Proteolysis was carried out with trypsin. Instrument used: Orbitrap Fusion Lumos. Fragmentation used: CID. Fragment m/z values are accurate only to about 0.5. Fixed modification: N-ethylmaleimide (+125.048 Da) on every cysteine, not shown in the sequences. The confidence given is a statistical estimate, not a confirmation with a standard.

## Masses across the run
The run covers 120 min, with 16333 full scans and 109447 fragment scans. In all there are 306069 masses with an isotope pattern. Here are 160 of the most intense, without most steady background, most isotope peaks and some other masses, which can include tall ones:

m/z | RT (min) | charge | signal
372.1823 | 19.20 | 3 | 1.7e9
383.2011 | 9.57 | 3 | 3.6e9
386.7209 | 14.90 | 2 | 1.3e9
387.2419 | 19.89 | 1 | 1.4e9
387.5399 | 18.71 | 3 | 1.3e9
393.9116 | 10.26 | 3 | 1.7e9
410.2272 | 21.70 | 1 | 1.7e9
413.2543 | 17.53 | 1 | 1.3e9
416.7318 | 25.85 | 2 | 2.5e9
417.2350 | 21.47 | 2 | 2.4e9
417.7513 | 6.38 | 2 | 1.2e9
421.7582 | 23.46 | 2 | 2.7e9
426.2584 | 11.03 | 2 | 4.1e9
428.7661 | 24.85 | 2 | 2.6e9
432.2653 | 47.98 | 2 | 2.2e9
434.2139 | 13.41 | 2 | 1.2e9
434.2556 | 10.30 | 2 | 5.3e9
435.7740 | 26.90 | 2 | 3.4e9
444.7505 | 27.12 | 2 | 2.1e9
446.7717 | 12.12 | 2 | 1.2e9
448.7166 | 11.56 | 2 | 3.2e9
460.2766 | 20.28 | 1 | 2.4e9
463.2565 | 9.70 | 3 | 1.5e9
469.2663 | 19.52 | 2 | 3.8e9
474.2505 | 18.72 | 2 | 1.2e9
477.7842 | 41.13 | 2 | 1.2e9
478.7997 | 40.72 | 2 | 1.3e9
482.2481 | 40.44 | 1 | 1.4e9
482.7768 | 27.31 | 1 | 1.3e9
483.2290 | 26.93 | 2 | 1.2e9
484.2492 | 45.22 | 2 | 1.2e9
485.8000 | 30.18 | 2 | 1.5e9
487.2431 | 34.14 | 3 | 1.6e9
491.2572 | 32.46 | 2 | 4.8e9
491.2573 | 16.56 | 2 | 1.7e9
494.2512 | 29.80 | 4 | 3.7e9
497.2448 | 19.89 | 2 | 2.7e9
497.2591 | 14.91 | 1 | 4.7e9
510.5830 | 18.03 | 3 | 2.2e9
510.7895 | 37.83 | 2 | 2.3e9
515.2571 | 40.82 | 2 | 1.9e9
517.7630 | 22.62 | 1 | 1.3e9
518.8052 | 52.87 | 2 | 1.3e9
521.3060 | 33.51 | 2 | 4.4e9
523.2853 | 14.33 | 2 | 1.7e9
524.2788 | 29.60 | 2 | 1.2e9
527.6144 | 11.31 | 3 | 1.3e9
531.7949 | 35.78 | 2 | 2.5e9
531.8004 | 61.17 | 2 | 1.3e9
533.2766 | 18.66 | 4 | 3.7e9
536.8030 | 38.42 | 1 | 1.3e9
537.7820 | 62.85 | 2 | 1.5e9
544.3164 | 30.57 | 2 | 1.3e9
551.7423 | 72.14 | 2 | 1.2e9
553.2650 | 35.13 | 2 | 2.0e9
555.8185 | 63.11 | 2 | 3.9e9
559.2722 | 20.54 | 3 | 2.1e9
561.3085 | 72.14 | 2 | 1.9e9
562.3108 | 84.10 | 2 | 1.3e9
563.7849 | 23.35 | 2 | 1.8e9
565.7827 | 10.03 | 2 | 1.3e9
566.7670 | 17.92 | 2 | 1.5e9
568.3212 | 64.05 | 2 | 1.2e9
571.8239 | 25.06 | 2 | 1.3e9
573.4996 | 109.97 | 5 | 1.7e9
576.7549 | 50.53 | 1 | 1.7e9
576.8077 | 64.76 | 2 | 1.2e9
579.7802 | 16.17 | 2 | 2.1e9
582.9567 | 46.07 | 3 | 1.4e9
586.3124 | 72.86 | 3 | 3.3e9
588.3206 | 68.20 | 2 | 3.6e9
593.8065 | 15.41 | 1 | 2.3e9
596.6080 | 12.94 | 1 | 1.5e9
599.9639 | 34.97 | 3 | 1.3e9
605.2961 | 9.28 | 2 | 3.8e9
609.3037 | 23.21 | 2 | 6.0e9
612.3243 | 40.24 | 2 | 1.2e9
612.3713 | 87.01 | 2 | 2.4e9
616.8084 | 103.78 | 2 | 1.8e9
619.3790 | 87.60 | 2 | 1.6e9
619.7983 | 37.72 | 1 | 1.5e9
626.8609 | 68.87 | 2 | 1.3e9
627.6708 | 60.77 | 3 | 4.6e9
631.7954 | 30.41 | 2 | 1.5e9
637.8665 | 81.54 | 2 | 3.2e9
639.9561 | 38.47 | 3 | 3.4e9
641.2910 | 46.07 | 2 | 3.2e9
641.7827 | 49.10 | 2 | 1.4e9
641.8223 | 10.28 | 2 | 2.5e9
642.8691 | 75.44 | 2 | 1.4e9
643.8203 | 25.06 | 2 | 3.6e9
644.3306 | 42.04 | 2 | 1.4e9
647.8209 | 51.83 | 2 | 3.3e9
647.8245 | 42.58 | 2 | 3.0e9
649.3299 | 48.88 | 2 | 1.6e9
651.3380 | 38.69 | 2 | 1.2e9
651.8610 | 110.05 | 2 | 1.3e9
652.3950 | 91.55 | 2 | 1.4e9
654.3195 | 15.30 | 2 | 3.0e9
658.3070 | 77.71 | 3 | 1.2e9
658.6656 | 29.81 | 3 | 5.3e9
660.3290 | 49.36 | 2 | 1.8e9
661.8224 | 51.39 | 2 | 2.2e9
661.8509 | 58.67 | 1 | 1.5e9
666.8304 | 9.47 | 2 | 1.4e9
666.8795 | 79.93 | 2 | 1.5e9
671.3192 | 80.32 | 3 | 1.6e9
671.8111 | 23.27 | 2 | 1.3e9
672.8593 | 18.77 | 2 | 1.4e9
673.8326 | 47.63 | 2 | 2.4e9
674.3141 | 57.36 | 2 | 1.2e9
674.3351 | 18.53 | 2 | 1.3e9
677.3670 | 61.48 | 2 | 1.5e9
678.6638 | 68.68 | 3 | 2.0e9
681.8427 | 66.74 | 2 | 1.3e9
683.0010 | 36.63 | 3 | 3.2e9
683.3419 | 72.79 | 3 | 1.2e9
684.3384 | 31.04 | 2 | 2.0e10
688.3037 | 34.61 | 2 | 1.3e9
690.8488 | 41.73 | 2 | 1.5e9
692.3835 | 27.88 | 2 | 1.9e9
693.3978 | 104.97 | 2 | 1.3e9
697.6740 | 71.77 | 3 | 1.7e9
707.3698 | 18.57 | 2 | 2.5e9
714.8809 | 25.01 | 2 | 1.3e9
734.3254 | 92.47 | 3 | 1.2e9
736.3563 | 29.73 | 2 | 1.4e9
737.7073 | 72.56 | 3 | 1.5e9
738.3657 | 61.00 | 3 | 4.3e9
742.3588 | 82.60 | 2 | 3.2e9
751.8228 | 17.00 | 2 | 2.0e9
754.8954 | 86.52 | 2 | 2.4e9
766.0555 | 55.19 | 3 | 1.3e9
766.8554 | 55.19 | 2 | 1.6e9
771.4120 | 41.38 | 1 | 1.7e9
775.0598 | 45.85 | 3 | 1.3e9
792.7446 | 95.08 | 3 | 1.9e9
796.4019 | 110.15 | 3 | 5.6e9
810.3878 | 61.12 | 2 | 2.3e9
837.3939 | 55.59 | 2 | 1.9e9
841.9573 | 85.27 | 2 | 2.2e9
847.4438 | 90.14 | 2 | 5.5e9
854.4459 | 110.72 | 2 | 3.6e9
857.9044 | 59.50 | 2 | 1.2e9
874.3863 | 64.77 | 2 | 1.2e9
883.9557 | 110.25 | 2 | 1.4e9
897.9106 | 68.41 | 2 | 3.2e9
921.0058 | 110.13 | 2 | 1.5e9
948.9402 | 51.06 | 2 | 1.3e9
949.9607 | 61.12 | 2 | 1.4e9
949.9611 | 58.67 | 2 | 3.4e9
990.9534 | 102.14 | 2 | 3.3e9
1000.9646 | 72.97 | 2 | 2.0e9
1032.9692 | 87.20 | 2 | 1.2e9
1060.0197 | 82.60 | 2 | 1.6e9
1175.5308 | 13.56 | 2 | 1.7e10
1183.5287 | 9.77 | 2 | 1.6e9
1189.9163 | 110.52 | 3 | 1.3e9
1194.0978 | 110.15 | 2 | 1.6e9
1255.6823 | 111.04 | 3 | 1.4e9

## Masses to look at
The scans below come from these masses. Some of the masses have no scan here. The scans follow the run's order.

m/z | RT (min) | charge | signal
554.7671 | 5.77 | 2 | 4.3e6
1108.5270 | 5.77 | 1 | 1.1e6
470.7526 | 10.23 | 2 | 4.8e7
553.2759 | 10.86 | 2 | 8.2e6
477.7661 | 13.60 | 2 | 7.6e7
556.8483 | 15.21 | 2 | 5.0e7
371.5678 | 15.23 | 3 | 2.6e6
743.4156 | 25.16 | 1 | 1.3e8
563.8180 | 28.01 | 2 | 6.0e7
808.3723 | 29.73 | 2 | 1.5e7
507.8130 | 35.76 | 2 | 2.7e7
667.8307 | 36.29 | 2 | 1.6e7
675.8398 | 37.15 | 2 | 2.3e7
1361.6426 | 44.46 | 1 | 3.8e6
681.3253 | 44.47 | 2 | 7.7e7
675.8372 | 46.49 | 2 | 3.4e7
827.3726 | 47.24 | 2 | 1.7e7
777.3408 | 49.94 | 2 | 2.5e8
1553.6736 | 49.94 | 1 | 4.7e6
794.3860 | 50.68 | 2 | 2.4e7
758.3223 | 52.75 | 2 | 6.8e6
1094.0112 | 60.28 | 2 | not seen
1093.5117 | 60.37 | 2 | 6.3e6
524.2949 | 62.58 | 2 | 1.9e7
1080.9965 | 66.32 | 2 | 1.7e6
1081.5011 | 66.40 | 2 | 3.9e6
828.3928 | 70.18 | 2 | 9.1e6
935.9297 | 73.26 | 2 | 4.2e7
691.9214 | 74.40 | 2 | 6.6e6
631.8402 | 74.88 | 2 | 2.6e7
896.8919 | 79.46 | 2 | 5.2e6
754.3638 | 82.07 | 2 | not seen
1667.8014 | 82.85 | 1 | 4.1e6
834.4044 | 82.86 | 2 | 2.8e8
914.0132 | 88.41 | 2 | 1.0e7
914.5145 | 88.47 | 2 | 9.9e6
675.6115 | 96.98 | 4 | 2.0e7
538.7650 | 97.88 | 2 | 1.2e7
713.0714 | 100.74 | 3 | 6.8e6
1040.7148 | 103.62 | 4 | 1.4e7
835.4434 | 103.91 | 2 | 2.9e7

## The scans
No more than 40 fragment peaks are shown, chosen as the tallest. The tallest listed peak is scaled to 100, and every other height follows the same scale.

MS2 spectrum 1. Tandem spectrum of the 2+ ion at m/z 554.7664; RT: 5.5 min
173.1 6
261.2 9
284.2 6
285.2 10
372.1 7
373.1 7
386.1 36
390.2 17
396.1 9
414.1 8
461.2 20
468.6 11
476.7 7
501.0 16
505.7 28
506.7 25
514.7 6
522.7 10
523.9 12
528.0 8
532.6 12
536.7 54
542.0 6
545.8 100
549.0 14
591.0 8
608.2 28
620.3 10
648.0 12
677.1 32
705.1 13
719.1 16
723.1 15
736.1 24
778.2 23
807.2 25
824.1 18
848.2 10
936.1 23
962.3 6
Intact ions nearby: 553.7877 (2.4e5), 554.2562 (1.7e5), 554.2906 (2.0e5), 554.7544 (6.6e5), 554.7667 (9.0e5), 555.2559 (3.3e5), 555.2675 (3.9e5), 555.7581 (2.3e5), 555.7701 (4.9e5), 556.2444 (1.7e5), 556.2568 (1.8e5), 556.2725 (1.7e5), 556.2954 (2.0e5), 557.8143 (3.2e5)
Best candidate: ATEAQFAENK
Assignment confidence: very strong
Fragment annotation: 545.8 -> parent-18^2+, 608.2 -> y5, 807.2 -> y7, 736.1 -> y6, 936.1 -> y8, 461.2 -> y4, 390.2 -> y3, 719.1 -> b7, 501.0 -> b5, 648.0 -> b6, 468.6 -> y8^2+, 848.2 -> b8, 261.2 -> y2, 372.1 -> y3-18, 173.1 -> b2, 962.3 -> b9, 284.2 -> b3-18

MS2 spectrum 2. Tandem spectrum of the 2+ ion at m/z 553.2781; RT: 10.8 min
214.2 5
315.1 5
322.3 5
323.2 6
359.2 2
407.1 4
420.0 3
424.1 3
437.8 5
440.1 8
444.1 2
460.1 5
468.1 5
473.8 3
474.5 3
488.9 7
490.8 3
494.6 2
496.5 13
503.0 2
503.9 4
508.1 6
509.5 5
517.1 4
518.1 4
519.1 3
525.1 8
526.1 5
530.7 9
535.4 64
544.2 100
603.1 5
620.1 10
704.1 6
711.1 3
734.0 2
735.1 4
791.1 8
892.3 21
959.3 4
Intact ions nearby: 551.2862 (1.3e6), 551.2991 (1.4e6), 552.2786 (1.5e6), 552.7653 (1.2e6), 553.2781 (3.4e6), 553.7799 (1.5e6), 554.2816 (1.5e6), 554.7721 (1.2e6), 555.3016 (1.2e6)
Best candidate: VNTSTEDALR
Assignment confidence: strong
Fragment annotation: 544.2 -> parent-18^2+, 892.3 -> y8, 791.1 -> y7, 704.1 -> y6, 603.1 -> y5, 214.2 -> b2, 315.1 -> b3, 503.0 -> b5, 359.2 -> y3

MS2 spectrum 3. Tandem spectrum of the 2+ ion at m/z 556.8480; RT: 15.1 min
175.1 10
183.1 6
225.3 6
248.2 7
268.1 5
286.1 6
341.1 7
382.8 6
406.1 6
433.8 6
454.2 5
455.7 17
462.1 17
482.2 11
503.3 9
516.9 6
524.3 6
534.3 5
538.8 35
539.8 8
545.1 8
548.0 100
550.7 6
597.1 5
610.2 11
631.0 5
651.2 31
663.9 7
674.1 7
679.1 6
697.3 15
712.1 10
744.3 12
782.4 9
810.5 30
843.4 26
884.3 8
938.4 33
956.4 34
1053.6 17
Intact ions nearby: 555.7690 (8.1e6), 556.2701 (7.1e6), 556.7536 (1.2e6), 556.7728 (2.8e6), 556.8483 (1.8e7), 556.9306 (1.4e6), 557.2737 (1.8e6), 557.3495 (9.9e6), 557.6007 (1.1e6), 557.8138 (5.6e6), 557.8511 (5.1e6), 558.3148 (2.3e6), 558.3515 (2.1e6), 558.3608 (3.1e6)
Best candidate: RIVIQSIQR
Assignment confidence: very strong
Fragment annotation: 548.0 -> parent-18^2+, 956.4 -> y8, 938.4 -> b8, 810.5 -> b7, 843.4 -> y7, 697.3 -> b6, 744.3 -> y6, 610.2 -> b5, 482.2 -> b4, 175.1 -> y1, 503.3 -> y4, 782.4 -> a7, 341.1 -> a3, 286.1 -> y2-17, 454.2 -> a4

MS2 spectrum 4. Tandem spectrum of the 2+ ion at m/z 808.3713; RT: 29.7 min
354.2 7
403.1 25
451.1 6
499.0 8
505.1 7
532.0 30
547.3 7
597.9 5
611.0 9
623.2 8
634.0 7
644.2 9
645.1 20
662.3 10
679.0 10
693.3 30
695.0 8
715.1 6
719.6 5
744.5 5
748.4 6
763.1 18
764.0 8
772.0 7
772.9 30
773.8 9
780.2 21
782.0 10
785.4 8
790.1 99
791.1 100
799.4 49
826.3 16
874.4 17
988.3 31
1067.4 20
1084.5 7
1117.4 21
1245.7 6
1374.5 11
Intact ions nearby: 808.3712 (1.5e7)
Best candidate: QLEQENTQLECR
Assignment confidence: very strong
Fragment annotation: 799.4 -> parent-18^2+, 988.3 -> y7, 772.9 -> y5, 532.0 -> y3, 403.1 -> y2, 1117.4 -> y8, 1067.4 -> b9-17, 645.1 -> y4, 874.4 -> y6, 826.3 -> b7-17, 1374.5 -> y10, 611.0 -> b5-17, 773.8 -> y5 isotope, 499.0 -> b4, 623.2 -> y9^2+, 1084.5 -> b9, 354.2 -> b3-17, 744.5 -> y11^2+

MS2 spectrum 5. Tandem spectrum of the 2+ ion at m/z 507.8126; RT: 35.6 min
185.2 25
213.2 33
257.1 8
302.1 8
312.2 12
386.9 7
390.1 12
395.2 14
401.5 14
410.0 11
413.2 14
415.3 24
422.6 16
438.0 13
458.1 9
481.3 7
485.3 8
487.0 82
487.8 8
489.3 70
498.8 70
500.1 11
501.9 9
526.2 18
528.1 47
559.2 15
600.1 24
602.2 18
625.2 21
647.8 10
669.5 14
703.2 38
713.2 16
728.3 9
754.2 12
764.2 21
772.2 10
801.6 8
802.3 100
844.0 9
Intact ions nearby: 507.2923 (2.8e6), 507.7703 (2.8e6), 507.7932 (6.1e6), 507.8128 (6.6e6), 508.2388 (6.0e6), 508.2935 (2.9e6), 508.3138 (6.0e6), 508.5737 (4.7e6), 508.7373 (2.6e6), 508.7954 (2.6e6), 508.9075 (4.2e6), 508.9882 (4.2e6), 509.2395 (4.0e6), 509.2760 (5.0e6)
Best candidate: VIVTLVENK
Assignment confidence: very strong
Fragment annotation: 802.3 -> y7, 498.8 -> parent-18^2+, 489.3 -> y4, 703.2 -> y6, 213.2 -> b2, 185.2 -> a2, 625.2 -> b6, 602.2 -> y5, 526.2 -> b5, 413.2 -> b4, 395.2 -> b4-18, 401.5 -> y7^2+, 754.2 -> b7, 312.2 -> b3, 390.1 -> y3, 458.1 -> y8^2+, 302.1 -> y5^2+

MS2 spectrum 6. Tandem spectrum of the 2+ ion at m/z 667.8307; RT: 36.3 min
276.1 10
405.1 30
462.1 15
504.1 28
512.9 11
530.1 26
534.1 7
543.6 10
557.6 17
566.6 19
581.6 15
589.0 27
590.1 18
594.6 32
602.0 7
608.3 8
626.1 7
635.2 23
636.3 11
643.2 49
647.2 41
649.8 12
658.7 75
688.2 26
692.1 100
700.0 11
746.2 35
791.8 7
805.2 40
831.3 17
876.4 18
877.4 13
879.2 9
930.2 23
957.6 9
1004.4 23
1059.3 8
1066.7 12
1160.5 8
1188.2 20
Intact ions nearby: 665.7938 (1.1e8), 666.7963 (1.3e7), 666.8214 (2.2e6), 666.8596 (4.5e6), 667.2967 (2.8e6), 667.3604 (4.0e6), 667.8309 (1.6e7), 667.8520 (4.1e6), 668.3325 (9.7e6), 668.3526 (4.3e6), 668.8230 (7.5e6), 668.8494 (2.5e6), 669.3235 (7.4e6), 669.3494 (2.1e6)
Best candidate: MAQQALGMVETR
Assignment confidence: very strong
Fragment annotation: 692.1 -> y6, 658.7 -> parent-18^2+, 643.2 -> b6, 805.2 -> y7, 405.1 -> y3, 504.1 -> y4, 530.1 -> b5, 1004.4 -> y9, 930.2 -> b9, 635.2 -> y5, 566.6 -> y10^2+, 876.4 -> y8, 831.3 -> b8, 557.6 -> y10-18^2+, 877.4 -> y8 isotope, 512.9 -> b5-17, 636.3 -> y5 isotope, 276.1 -> y2, 1160.5 -> b11, 1059.3 -> b10, 626.1 -> b6-17, 602.0 -> y11^2+

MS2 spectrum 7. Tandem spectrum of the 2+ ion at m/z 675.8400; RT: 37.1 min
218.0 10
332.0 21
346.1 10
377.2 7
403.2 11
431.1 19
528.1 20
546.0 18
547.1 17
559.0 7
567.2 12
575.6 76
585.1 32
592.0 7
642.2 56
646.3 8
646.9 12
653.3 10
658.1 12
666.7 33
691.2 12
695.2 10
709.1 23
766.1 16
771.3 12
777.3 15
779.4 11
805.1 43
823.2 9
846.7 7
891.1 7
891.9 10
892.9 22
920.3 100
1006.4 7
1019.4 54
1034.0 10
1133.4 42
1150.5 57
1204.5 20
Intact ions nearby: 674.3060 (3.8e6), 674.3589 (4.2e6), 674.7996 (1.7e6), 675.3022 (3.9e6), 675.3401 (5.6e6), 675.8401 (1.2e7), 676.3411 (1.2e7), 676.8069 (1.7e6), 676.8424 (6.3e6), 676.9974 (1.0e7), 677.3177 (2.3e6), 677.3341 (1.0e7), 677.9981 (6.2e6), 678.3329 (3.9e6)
Best candidate: TVMVDYGGPNVAK
Assignment confidence: very strong
Fragment annotation: 920.3 -> y9, 575.6 -> y11^2+, 1150.5 -> y11, 642.2 -> y7, 1019.4 -> y10, 805.1 -> y8 or b8-18, 1133.4 -> b11, 666.7 -> parent-18^2+, 585.1 -> y6, 709.1 -> b6, 332.0 -> b3, 528.1 -> y5 or b5-18, 1204.5 -> b12, 431.1 -> y4 or b4, 546.0 -> b5, 766.1 -> b7, 691.2 -> b6-18, 403.2 -> y8^2+ or a4, 218.0 -> y2, 823.2 -> b8, 1006.4 -> a10

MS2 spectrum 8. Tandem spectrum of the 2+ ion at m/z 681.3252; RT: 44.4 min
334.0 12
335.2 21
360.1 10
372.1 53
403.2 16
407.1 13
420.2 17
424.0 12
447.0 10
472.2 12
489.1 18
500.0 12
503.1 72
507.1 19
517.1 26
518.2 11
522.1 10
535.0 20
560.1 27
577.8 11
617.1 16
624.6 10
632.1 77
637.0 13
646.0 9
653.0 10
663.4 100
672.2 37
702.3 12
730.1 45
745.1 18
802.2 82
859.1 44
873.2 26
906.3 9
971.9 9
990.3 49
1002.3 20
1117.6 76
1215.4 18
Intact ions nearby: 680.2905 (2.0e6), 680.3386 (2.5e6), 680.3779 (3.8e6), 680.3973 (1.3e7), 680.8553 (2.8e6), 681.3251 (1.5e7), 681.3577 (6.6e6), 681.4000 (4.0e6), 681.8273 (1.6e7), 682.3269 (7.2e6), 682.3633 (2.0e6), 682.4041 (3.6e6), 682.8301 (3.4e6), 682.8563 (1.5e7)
Best candidate: IMDEAGIEMPQK
Assignment confidence: very strong
Fragment annotation: 802.2 -> y7, 632.1 -> y5, 1117.6 -> y10, 503.1 -> y4, 372.1 -> y3, 990.3 -> b9, 730.1 -> b7, 859.1 -> b8, 672.2 -> parent-18^2+, 560.1 -> b5, 873.2 -> y8, 1002.3 -> y9, 489.1 -> b4, 1215.4 -> b11, 745.1 -> y6, 617.1 -> b6, 360.1 -> b3, 624.6 -> y11^2+

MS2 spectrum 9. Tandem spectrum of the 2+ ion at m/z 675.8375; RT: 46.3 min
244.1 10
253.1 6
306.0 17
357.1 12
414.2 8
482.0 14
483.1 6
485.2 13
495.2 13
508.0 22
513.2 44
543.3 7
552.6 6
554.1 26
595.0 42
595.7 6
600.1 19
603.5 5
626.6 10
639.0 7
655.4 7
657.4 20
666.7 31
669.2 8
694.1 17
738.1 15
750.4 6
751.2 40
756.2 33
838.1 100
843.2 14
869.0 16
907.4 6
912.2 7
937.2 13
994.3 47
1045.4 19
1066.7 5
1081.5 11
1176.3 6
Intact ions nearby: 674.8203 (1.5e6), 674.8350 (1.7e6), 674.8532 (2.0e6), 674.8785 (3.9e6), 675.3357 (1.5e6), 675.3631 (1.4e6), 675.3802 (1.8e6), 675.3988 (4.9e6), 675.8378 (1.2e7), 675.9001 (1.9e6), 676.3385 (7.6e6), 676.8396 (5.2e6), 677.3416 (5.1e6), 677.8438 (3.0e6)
Best candidate: SGVLGVSGVSSDMR
Assignment confidence: very strong
Fragment annotation: 838.1 -> y8, 994.3 -> y10, 513.2 -> b6, 595.0 -> y5, 751.2 -> y7, 756.2 -> b9, 666.7 -> parent-18^2+, 554.1 -> y11^2+, 508.0 -> y4, 600.1 -> b7, 1045.4 -> b12, 306.0 -> y2, 694.1 -> y6, 738.1 -> b9-18, 843.2 -> b10, 937.2 -> y9, 485.2 -> a6, 495.2 -> b6-18, 357.1 -> b4, 244.1 -> b3, 414.2 -> b5, 912.2 -> b11-18, 1176.3 -> b13, 603.5 -> y12^2+

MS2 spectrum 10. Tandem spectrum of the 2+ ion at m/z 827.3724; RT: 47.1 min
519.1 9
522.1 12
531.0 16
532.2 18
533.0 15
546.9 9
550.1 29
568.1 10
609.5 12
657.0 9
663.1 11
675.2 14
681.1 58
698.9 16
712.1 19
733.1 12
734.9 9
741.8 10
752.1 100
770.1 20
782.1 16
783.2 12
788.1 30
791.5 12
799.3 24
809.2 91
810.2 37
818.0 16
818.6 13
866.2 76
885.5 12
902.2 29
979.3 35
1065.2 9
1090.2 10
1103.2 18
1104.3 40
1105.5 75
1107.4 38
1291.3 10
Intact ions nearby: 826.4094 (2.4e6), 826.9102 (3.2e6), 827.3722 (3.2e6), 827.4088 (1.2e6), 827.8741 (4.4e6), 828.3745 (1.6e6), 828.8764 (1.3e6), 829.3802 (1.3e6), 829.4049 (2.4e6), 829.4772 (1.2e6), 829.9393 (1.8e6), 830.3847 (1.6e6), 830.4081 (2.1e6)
Best candidate: TSDGWQLNPYEESK
Assignment confidence: strong
Fragment annotation: 752.1 -> y6, 866.2 -> y7, 1107.4 -> y9, 979.3 -> y8, 788.1 -> b7, 902.2 -> b8, 770.1 -> b7-18, 675.2 -> b6, 733.1 -> y12^2+, 1291.3 -> b11, 519.1 -> a5, 657.0 -> b6-18, 546.9 -> b5

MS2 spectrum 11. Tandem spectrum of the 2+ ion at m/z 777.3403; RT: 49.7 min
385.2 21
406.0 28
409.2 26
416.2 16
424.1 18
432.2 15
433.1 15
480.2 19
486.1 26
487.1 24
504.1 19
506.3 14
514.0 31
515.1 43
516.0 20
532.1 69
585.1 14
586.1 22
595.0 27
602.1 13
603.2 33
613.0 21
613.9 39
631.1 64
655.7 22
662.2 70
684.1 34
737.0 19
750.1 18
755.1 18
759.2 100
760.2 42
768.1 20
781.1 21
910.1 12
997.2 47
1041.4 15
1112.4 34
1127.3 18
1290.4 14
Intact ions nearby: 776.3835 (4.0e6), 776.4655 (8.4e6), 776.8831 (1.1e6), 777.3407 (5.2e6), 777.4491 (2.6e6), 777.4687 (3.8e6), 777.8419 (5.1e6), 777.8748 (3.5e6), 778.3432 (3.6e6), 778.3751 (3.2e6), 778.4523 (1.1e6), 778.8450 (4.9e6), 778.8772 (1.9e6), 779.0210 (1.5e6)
Best candidate: EGGPTDSEWDAYVK
Assignment confidence: very strong
Fragment annotation: 997.2 -> y8, 684.1 -> y12^2+, 1112.4 -> y9, 595.0 -> y5, 409.2 -> y3, 655.7 -> y11^2+, 781.1 -> y6, 768.1 -> parent-18^2+, 480.2 -> y4, 1127.3 -> b11-18, 424.1 -> b5-18, 755.1 -> b8-18, 1290.4 -> b12-18, 910.1 -> y7

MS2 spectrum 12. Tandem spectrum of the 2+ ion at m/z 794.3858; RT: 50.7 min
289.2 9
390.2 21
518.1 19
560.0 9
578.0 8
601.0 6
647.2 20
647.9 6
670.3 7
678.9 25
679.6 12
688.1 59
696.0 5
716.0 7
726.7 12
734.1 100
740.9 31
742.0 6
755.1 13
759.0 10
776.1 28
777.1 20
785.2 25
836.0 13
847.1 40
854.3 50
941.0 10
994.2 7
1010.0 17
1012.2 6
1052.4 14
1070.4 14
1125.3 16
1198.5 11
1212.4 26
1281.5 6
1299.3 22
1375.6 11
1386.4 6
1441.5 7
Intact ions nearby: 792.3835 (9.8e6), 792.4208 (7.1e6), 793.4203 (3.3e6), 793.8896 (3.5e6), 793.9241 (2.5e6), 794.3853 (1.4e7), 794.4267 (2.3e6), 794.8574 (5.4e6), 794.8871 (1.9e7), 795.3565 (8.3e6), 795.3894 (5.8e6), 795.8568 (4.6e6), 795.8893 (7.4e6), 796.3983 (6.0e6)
Best candidate: LVYSDYLSEQTGGR
Assignment confidence: very strong
Fragment annotation: 734.1 -> y7, 688.1 -> y12^2+, 854.3 -> b7, 847.1 -> y8, 740.9 -> b6, 1212.4 -> y11, 785.2 -> parent-18^2+, 1299.3 -> b11, 390.2 -> y4, 647.2 -> y6, 518.1 -> y5, 1010.0 -> y9, 1125.3 -> y10, 1070.4 -> b9, 1052.4 -> b9-18, 1198.5 -> b10, 1375.6 -> y12, 560.0 -> b5-18, 289.2 -> y3, 578.0 -> b5, 716.0 -> y7-18, 1281.5 -> b11-18, 742.0 -> b6 isotope

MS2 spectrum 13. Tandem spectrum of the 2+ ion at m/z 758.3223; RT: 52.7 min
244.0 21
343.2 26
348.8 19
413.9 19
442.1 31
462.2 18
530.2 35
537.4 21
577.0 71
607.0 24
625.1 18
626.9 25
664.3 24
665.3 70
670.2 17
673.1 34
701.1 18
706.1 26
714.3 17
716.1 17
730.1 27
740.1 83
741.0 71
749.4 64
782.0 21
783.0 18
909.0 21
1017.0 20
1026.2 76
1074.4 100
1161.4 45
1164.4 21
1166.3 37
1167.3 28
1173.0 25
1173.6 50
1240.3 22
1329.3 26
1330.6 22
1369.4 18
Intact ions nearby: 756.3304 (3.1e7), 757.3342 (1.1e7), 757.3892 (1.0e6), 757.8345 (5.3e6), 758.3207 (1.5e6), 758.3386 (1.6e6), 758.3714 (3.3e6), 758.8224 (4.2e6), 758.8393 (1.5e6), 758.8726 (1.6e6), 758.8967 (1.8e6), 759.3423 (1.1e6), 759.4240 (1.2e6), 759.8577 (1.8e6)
Best candidate: WGVFNEYNN[Deamidated]DEK
Assignment confidence: weak
Other possibilities: WGVFNEYN[Deamidated]NDEK - very weak; WGVFN[Deamidated]EYNNDEK - very weak
Fragment annotation, assuming the first: 1026.2 -> y8, 665.3 -> y11^2+, 749.4 -> parent-18^2+, 1173.6 -> y9, 1329.3 -> y11, 343.2 -> b3, 1240.3 -> b10, 244.0 -> b2, 462.2 -> a4, 1369.4 -> b11, 716.1 -> b6-17

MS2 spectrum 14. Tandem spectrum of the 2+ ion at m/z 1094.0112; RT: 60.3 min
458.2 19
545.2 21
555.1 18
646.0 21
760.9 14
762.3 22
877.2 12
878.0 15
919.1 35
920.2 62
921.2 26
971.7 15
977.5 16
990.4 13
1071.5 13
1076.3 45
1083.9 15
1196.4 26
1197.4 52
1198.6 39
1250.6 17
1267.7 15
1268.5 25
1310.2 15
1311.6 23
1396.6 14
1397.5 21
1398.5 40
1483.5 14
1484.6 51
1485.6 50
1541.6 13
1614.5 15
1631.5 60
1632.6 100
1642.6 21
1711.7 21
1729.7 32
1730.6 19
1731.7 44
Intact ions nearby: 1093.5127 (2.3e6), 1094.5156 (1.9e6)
Best candidate: GGNQVVFSSIN[Deamidated]YGTDTSPEGR with an M+1 precursor
Assignment confidence: strong
Fragment annotation: 1631.5 -> y15, 1197.4 -> y11, 1484.6 -> y14, 1485.6 -> y14 isotope, 1198.6 -> y11 isotope, 1711.7 -> b17-17, 1397.5 -> y13, 545.2 -> y5, 458.2 -> y4, 1730.6 -> y16, 555.1 -> b6, 1614.5 -> y15-17

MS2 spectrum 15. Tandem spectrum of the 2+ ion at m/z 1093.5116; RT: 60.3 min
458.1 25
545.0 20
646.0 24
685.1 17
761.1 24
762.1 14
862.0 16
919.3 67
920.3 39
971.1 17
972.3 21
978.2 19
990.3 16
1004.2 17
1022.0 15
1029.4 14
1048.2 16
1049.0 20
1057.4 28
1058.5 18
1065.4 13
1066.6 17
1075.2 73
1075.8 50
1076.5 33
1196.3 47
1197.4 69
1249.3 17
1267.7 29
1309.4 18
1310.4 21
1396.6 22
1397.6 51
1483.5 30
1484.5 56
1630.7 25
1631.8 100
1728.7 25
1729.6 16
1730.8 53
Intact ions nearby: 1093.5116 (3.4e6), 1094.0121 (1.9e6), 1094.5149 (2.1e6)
Best candidate: GGNQVVFSSIN[Deamidated]YGTDTSPEGR
Assignment confidence: moderate
Other possibilities: GGNQVVFSSINYGTDTSPEGR with an M+1 precursor - very weak
Fragment annotation, assuming the first: 1631.8 -> y15, 1197.4 -> y11, 919.3 -> y9, 1484.5 -> y14, 1730.8 -> y16, 1397.6 -> y13, 920.3 -> y9 isotope, 1267.7 -> b12, 1728.7 -> b17, 458.1 -> y4, 646.0 -> y6, 761.1 -> y7, 1310.4 -> y12, 972.3 -> b10-17, 545.0 -> y5, 685.1 -> b7-17, 1249.3 -> b12-18, 862.0 -> y8, 1729.6 -> b17 isotope, 762.1 -> y7 isotope, 1065.4 -> y10-17 or y20^2+

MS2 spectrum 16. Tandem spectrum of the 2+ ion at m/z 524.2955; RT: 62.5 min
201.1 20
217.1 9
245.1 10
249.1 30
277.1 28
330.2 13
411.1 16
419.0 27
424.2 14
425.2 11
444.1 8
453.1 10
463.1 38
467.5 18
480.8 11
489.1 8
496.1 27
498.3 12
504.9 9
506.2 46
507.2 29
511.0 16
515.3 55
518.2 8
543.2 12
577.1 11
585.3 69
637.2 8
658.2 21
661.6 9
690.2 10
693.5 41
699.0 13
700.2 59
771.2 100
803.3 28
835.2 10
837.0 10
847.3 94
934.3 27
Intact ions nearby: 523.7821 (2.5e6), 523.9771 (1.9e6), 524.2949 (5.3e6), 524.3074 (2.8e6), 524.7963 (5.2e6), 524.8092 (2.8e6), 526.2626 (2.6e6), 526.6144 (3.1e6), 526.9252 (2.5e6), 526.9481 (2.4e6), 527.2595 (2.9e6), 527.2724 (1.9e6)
Best candidate: ISFDPTLVR
Assignment confidence: very strong
Fragment annotation: 847.3 -> y7, 585.3 -> y5, 700.2 -> y6, 515.3 -> parent-18^2+, 463.1 -> b4, 934.3 -> y8, 201.1 -> b2, 467.5 -> y8^2+, 424.2 -> y7^2+, 330.2 -> b3-18

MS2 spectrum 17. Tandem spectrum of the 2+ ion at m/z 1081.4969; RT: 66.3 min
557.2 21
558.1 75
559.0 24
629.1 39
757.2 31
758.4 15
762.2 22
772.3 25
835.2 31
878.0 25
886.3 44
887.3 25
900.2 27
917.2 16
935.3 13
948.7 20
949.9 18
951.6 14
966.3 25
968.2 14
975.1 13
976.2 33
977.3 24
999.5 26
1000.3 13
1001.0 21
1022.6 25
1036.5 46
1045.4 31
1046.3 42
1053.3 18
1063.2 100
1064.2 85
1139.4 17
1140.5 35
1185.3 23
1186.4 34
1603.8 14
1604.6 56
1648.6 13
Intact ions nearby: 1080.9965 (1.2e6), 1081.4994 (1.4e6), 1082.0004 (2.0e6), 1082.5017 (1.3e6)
Best candidate: AEAN[Deamidated]QADEFWLEQAPAQSR
Assignment confidence: very weak
Other possibilities: AEANQADEFWLEQAPAQSR with an M+1 precursor - very weak; AEANQ[Deamidated]ADEFWLEQAPAQSR - very weak; AEANQADEFWLEQ[Deamidated]APAQSR - very weak
Fragment annotation, assuming the first: 558.1 -> y5, 1604.6 -> b14, 886.3 -> y8, 1046.3 -> y18^2+, 629.1 -> y6, 757.2 -> y7, 999.5 -> y9, 887.3 -> y8 isotope, 559.0 -> y5 isotope, 1185.3 -> y10, 758.4 -> y7 isotope

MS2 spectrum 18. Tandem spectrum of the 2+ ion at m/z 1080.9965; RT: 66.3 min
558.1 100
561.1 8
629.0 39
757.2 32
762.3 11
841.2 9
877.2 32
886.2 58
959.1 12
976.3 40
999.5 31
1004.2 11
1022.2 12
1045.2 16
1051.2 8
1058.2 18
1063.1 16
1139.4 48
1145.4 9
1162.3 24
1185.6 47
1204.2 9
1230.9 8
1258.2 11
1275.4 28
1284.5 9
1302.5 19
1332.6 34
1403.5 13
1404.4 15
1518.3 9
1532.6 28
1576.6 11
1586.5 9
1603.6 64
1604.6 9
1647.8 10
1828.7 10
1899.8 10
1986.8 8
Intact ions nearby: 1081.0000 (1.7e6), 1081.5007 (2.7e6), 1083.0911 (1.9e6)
Best candidate: AEANQADEFWLEQAPAQSR
Assignment confidence: very strong
Fragment annotation: 558.1 -> y5, 1603.6 -> b14, 886.2 -> y8, 1185.6 -> y10, 976.3 -> b9, 629.0 -> y6, 1332.6 -> y11, 757.2 -> y7, 999.5 -> y9, 1275.4 -> b11, 1532.6 -> b13, 1162.3 -> b10, 1045.2 -> y18^2+, 1404.4 -> b12, 959.1 -> b9-17, 1576.6 -> y13, 1899.8 -> b17, 1647.8 -> y14, 1145.4 -> b10-17, 1586.5 -> b14-17, 1604.6 -> b14 isotope, 1986.8 -> b18

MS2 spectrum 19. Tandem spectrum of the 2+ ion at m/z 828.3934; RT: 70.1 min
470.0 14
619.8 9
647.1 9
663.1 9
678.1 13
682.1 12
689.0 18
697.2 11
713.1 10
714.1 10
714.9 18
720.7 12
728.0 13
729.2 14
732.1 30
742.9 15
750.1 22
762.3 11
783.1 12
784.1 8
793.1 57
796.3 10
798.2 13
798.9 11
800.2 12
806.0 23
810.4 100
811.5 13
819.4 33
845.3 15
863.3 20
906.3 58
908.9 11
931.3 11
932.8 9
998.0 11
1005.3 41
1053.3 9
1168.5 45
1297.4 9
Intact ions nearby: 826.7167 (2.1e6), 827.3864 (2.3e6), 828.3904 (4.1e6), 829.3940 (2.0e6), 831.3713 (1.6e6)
Best candidate: LSGTEYVLDEDTWK
Assignment confidence: very strong
Fragment annotation: 906.3 -> y7, 793.1 -> y6, 1168.5 -> y9, 1005.3 -> y8, 819.4 -> parent-18^2+, 750.1 -> b7, 863.3 -> b8, 845.3 -> b8-18, 470.0 -> b5-18, 678.1 -> y5, 1297.4 -> y10

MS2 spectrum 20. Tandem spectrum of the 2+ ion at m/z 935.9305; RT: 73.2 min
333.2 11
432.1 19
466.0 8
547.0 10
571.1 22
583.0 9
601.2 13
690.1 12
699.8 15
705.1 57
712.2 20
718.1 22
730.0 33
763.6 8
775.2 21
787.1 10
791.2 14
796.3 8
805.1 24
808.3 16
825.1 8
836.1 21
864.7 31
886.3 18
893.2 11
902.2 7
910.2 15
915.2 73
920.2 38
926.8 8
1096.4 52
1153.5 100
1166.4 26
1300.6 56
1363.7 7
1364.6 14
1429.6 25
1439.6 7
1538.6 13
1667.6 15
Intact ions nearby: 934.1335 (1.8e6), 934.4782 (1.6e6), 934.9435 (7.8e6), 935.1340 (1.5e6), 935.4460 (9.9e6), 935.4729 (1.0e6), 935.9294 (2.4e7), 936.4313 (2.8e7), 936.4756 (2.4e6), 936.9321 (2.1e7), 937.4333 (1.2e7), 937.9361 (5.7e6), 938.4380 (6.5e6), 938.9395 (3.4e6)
Best candidate: AALGEEFGYPMGTDVEGK
Assignment confidence: very strong
Fragment annotation: 1153.5 -> y11, 705.1 -> y7, 1300.6 -> y12, 1096.4 -> y10, 920.2 -> b9-18, 864.7 -> y16^2+, 1166.4 -> b11, 1429.6 -> y13, 718.1 -> b7, 571.1 -> b6, 836.1 -> y8, 775.2 -> b8, 432.1 -> y4, 808.3 -> y15^2+, 1667.6 -> b16, 1538.6 -> b15, 690.1 -> a7, 333.2 -> y3, 547.0 -> y5, 926.8 -> parent-18^2+, 1439.6 -> b14

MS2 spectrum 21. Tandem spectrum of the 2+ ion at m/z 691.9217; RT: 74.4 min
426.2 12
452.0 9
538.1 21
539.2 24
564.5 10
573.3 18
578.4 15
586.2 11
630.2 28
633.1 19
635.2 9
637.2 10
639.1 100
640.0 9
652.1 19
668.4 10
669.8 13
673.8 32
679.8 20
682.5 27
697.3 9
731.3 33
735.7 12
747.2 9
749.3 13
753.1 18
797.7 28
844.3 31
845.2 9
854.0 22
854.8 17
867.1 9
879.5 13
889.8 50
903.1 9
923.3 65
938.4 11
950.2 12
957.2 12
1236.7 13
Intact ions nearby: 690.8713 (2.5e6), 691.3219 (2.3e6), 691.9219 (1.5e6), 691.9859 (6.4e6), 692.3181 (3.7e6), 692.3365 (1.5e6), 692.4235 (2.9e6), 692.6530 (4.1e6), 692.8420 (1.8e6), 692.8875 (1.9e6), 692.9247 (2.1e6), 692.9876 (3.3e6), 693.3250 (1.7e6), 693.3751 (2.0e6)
Best candidate: LLAGAIITGGAANLK
Assignment confidence: very strong
Fragment annotation: 731.3 -> y8, 844.3 -> y9, 630.2 -> y7, 539.2 -> b6, 652.1 -> b7, 573.3 -> y6, 1236.7 -> b14, 426.2 -> b5, 957.2 -> y10, 938.4 -> b11, 845.2 -> y9 isotope

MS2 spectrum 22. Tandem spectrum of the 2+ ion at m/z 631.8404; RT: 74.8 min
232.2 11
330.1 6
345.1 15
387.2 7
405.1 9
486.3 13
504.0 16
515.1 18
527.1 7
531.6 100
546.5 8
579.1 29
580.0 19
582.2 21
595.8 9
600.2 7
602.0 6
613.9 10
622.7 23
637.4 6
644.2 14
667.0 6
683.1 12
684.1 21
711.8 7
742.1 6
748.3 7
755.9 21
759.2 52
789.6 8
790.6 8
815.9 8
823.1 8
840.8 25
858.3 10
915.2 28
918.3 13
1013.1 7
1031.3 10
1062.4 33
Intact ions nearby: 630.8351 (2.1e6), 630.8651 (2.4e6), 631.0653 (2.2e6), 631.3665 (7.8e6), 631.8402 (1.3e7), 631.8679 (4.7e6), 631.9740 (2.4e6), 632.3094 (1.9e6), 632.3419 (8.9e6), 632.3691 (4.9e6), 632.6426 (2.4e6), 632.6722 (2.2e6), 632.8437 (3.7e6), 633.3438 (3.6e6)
Best candidate: VTFGVDEGLLGR
Assignment confidence: very strong
Fragment annotation: 531.6 -> y10^2+, 759.2 -> y7, 1062.4 -> y10, 915.2 -> y9, 622.7 -> parent-18^2+, 582.2 -> y11^2+, 515.1 -> y5, 504.0 -> b5, 345.1 -> y3, 644.2 -> y6, 486.3 -> b5-18, 918.3 -> b9, 232.2 -> y2, 858.3 -> y8, 1031.3 -> b10, 405.1 -> b4, 748.3 -> b7, 387.2 -> b4-18, 742.1 -> y7-17, 330.1 -> b3-18

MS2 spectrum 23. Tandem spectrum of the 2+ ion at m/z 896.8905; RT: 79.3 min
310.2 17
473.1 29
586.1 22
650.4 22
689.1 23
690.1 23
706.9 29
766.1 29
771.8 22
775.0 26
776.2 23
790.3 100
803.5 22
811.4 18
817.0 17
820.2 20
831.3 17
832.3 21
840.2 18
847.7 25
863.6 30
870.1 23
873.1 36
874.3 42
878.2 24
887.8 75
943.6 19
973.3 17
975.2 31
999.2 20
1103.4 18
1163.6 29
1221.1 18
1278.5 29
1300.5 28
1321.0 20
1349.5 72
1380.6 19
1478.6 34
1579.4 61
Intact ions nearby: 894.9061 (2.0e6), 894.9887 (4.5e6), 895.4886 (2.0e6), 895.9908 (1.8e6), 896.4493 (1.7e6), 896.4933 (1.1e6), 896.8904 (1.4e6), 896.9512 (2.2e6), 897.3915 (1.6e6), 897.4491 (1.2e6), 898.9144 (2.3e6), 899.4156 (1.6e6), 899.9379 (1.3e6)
Best candidate: NVTEADCDSFLYYK
Assignment confidence: very strong
Fragment annotation: 790.3 -> y12^2+, 887.8 -> parent-18^2+, 1349.5 -> y10, 1579.4 -> y12, 1478.6 -> y11, 1163.6 -> y8, 473.1 -> y3, 1278.5 -> y9, 586.1 -> y4, 803.5 -> y6-17, 820.2 -> y6, 840.2 -> b7-18, 310.2 -> y2, 973.3 -> b8

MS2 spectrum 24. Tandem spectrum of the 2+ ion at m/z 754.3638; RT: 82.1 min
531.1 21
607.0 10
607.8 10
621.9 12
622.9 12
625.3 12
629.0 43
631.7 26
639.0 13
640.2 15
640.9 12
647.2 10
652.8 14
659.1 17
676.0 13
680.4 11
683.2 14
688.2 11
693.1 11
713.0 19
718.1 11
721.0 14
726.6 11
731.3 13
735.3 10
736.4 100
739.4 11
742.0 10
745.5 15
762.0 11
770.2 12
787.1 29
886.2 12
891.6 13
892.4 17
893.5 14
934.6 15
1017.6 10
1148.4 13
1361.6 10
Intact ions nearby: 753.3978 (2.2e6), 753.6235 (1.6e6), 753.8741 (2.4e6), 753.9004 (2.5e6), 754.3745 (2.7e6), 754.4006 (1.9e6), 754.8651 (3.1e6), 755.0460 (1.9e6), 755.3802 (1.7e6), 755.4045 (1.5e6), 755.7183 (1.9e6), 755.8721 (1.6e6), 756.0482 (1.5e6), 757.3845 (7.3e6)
Best candidate: IDMDFVQQELNR
Assignment confidence: very strong
Fragment annotation: 787.1 -> y6, 531.1 -> y4, 659.1 -> y5, 640.2 -> y10^2+, 721.0 -> b6, 1148.4 -> y9, 770.2 -> y6-17, 621.9 -> b5, 886.2 -> y7

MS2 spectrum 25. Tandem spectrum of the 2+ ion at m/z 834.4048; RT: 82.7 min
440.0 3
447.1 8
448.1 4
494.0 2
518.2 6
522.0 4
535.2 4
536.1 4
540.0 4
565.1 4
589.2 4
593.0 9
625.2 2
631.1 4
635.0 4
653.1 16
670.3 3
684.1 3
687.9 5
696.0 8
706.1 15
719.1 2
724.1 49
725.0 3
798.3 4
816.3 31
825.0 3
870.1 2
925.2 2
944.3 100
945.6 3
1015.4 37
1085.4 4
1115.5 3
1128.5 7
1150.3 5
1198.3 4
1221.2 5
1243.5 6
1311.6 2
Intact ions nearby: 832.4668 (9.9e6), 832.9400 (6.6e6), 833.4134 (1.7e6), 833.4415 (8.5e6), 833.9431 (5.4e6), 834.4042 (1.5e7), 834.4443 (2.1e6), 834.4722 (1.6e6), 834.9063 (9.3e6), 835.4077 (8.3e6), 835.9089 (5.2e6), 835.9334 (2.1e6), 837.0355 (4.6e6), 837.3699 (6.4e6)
Best candidate: GGYFDLAPTDLAGNTR
Assignment confidence: very strong
Fragment annotation: 944.3 -> y9, 724.1 -> b7, 1015.4 -> y10, 653.1 -> b6, 706.1 -> b7-18, 447.1 -> y4, 1128.5 -> y11, 518.2 -> y5, 1243.5 -> y12, 1221.2 -> b12, 1150.3 -> b11, 635.0 -> b6-18, 631.1 -> y6, 540.0 -> b5, 522.0 -> b5-18, 725.0 -> b7 isotope, 625.2 -> a6

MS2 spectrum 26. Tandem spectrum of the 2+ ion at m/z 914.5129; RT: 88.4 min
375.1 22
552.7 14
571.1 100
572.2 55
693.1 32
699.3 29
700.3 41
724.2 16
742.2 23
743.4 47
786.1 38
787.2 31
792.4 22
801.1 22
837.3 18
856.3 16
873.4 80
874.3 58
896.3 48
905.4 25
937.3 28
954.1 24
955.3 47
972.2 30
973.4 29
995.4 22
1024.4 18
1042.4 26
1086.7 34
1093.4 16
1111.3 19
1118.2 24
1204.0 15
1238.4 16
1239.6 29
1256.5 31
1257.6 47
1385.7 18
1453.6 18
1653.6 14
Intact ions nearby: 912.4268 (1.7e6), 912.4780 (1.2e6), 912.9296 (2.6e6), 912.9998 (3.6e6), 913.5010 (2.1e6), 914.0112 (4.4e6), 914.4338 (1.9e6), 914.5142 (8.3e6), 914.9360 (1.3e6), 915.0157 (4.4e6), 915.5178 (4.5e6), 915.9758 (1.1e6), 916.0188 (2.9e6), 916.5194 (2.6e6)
Best candidate: ILSEADILVSSQPVTVR with an M+1 precursor
Assignment confidence: weak
Other possibilities: ILSEADILVSSQ[Deamidated]PVTVR - weak
Fragment annotation, assuming the first: 571.1 -> y5, 873.4 -> y8, 874.3 -> y8 isotope, 786.1 -> y7, 693.1 -> y13^2+, 1256.5 -> b12, 972.2 -> y9, 1239.6 -> b12-17, 699.3 -> y6, 742.2 -> b7, 801.1 -> y15^2+, 375.1 -> y3, 837.3 -> b8-18, 856.3 -> y8-17, 724.2 -> b7-18, 1238.4 -> b12-18

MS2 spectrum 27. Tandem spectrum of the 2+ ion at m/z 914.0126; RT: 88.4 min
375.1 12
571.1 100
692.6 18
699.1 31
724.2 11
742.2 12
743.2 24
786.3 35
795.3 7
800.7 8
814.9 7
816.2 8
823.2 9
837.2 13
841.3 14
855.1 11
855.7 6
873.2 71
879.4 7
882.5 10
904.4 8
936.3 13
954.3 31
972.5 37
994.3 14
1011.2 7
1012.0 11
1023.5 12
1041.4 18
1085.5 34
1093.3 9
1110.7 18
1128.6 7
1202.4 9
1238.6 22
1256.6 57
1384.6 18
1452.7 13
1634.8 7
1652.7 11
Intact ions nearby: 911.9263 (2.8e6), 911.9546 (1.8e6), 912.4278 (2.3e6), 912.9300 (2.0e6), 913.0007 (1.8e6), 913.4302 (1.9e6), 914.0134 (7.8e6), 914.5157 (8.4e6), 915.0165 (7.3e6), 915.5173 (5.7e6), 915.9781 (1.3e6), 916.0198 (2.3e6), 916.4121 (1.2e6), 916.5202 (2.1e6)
Best candidate: ILSEADILVSSQPVTVR
Assignment confidence: very strong
Fragment annotation: 571.1 -> y5, 873.2 -> y8, 1256.6 -> b12, 972.5 -> y9, 786.3 -> y7, 1085.5 -> y10, 954.3 -> b9, 699.1 -> y6, 1238.6 -> b12-18, 692.6 -> y13^2+, 1041.4 -> b10, 1384.6 -> y13, 1452.7 -> b14, 837.2 -> b8-18, 936.3 -> b9-18, 742.2 -> b7, 375.1 -> y3, 1023.5 -> b10-18, 1652.7 -> b16, 724.2 -> b7-18, 800.7 -> y15^2+, 1128.6 -> b11, 1634.8 -> b16-18

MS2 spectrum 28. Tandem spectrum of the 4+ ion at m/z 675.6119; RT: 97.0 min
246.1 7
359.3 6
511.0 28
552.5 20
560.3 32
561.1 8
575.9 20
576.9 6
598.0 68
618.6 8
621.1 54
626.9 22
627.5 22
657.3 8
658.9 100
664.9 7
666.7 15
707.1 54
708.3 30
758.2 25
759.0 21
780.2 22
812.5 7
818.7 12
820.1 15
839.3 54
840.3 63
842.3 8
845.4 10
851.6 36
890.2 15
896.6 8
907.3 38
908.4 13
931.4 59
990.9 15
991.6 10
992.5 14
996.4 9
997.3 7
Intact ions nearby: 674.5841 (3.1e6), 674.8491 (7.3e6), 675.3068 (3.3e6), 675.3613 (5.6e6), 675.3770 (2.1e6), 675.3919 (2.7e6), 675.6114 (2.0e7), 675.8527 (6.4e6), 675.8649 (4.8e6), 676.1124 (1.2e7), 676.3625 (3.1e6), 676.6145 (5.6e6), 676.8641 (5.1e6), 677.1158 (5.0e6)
Best candidate: RVAVQSLHVIPGEEYLSLMNTDVK with an M+1 precursor
Assignment confidence: very strong
Fragment annotation: 598.0 -> b16^3+, 840.3 -> b15^2+, 707.1 -> y6, 907.3 -> y8, 851.6 -> b23^3+, 560.3 -> b15^3+, 708.3 -> y6 isotope, 758.2 -> b14^2+ or y20^3+, 780.2 -> b21^3+, 626.9 -> b17^3+, 575.9 -> y5, 552.5 -> b10^2+, 890.2 -> y8-17, 820.1 -> y7, 908.4 -> y8 isotope, 996.4 -> b18^2+, 896.6 -> b16^2+, 246.1 -> y2, 664.9 -> b18^3+, 576.9 -> y5 isotope

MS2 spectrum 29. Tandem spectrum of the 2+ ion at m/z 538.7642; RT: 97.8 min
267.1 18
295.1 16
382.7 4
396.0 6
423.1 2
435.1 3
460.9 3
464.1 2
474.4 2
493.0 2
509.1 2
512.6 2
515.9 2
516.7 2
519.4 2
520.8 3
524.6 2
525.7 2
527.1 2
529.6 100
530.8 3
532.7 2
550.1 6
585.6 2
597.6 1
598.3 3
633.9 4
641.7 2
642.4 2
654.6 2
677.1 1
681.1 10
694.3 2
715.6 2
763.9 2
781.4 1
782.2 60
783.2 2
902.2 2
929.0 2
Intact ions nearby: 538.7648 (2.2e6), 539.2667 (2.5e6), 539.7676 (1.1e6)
Best candidate: FFTMDFLR
Assignment confidence: very strong
Fragment annotation: 529.6 -> parent-18^2+, 782.2 -> y6, 295.1 -> b2, 681.1 -> y5, 550.1 -> y4, 396.0 -> b3, 382.7 -> y6-18^2+, 435.1 -> y3, 527.1 -> b4, 783.2 -> y6 isotope

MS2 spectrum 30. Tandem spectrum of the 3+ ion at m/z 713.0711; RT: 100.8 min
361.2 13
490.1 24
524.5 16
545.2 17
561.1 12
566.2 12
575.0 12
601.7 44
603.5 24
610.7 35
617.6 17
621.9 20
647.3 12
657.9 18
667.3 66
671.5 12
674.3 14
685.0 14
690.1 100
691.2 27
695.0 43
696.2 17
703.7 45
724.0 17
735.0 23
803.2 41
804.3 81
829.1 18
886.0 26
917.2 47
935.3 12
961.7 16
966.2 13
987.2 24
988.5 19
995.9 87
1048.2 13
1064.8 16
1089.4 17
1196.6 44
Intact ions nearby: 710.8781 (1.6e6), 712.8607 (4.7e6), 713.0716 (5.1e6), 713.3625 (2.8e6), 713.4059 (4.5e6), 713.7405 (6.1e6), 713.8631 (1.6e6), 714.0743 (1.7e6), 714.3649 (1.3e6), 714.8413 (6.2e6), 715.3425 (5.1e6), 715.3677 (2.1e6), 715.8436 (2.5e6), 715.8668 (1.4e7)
Best candidate: IEVHNSIGVVTALNPIIGYK
Assignment confidence: strong
Fragment annotation: 690.1 -> y6, 995.9 -> b19^2+, 804.3 -> y7, 667.3 -> b13^2+, 917.2 -> y8, 601.7 -> b12-18^2+, 610.7 -> b12^2+, 691.2 -> y6 isotope, 886.0 -> b17^2+, 988.5 -> y9, 545.2 -> y10^2+, 1089.4 -> y10, 524.5 -> b10^2+, 1048.2 -> b10, 566.2 -> b11-18^2+

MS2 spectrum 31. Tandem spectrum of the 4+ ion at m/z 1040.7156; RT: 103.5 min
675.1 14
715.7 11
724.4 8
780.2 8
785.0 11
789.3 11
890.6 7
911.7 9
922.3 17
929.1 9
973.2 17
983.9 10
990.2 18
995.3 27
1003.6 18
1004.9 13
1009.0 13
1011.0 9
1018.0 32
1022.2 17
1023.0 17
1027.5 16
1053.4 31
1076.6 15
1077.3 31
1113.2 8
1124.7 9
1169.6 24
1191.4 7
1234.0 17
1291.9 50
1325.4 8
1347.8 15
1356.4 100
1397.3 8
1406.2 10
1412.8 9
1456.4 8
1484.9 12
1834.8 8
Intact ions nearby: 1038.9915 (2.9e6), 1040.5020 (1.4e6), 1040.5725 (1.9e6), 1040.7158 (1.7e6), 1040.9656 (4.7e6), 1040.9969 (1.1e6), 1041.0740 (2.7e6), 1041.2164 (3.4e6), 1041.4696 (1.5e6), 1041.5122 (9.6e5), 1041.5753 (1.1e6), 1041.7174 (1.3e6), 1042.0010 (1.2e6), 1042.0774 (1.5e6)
Best candidate: FLHVSTDEVYGSLEDENAYFYETTPYDPHSPYSASK with an M+1 precursor
Assignment confidence: strong
Fragment annotation: 1356.4 -> y23^2+, 1291.9 -> y22^2+, 1077.3 -> y18^2+, 1169.6 -> y20^2+, 990.2 -> y26^3+, 1234.0 -> y21^2+, 922.3 -> y16^2+, 973.2 -> y9, 1076.6 -> b19-18^2+, 675.1 -> y12^2+, 1484.9 -> y26^2+, 789.3 -> b14^2+, 1406.2 -> b24^2+, 911.7 -> b16^2+, 1412.8 -> y24^2+, 780.2 -> y20^3+, 1397.3 -> b24-18^2+, 1456.4 -> y25^2+, 1191.4 -> b10

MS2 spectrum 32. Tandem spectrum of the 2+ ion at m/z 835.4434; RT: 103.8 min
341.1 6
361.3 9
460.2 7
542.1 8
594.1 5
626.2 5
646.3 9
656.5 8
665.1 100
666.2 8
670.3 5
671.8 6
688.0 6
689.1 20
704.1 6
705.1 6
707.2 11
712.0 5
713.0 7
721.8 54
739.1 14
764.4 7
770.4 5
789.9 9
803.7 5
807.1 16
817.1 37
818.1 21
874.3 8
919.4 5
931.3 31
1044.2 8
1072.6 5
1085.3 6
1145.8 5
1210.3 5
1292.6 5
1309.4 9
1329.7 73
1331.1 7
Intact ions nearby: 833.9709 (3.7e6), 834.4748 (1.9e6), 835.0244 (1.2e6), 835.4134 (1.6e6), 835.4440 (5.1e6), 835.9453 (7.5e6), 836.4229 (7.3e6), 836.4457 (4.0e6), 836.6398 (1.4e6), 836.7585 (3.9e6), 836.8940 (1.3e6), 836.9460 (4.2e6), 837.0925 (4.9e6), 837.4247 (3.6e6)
Best candidate: INIPSTLGNNWVWR
Assignment confidence: very strong
Fragment annotation: 665.1 -> y11^2+, 1329.7 -> y11, 721.8 -> y12^2+, 931.3 -> y7, 739.1 -> b7, 1309.4 -> b12, 361.3 -> y2, 646.3 -> y4, 656.5 -> y11-18^2+, 874.3 -> y6, 460.2 -> y3, 341.1 -> b3, 1292.6 -> b12-17, 626.2 -> b6

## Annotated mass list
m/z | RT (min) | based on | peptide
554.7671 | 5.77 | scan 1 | ATEAQFAENK
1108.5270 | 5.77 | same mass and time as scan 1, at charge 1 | ATEAQFAENK
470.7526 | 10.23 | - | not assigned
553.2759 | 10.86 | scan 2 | VNTSTEDALR
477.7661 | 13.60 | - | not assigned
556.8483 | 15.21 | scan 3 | RIVIQSIQR
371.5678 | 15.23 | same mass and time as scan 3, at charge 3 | RIVIQSIQR
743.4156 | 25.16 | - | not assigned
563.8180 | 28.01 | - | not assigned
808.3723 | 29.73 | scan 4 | QLEQENTQLECR
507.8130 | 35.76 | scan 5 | VIVTLVENK
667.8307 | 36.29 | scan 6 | MAQQALGMVETR
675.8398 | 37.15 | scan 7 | TVMVDYGGPNVAK
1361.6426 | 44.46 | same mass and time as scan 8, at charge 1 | IMDEAGIEMPQK
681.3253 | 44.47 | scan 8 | IMDEAGIEMPQK
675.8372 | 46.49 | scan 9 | SGVLGVSGVSSDMR
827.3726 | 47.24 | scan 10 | TSDGWQLNPYEESK
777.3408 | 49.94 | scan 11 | EGGPTDSEWDAYVK
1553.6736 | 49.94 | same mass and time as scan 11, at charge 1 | EGGPTDSEWDAYVK
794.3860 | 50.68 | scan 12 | LVYSDYLSEQTGGR
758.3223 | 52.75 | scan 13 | WGVFNEYNN[Deamidated]DEK (site uncertain)
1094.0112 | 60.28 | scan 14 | GGNQVVFSSIN[Deamidated]YGTDTSPEGR with an M+1 precursor
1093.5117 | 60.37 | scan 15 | GGNQVVFSSIN[Deamidated]YGTDTSPEGR (uncertain)
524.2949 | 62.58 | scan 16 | ISFDPTLVR
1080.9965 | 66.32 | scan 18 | AEANQADEFWLEQAPAQSR
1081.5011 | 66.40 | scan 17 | AEAN[Deamidated]QADEFWLEQAPAQSR (only a guess)
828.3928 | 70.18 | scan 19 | LSGTEYVLDEDTWK
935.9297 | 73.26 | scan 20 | AALGEEFGYPMGTDVEGK
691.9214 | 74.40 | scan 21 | LLAGAIITGGAANLK
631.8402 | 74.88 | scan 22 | VTFGVDEGLLGR
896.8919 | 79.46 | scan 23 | NVTEADCDSFLYYK
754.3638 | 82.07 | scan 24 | IDMDFVQQELNR
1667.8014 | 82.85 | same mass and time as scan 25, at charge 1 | GGYFDLAPTDLAGNTR
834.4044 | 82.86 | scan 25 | GGYFDLAPTDLAGNTR
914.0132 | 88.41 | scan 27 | ILSEADILVSSQPVTVR
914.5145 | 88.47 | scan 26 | ILSEADILVSSQPVTVR with an M+1 precursor (uncertain)
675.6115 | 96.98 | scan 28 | RVAVQSLHVIPGEEYLSLMNTDVK with an M+1 precursor
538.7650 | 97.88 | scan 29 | FFTMDFLR
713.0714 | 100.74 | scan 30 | IEVHNSIGVVTALNPIIGYK
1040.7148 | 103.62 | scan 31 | FLHVSTDEVYGSLEDENAYFYETTPYDPHSPYSASK with an M+1 precursor
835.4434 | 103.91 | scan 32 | INIPSTLGNNWVWR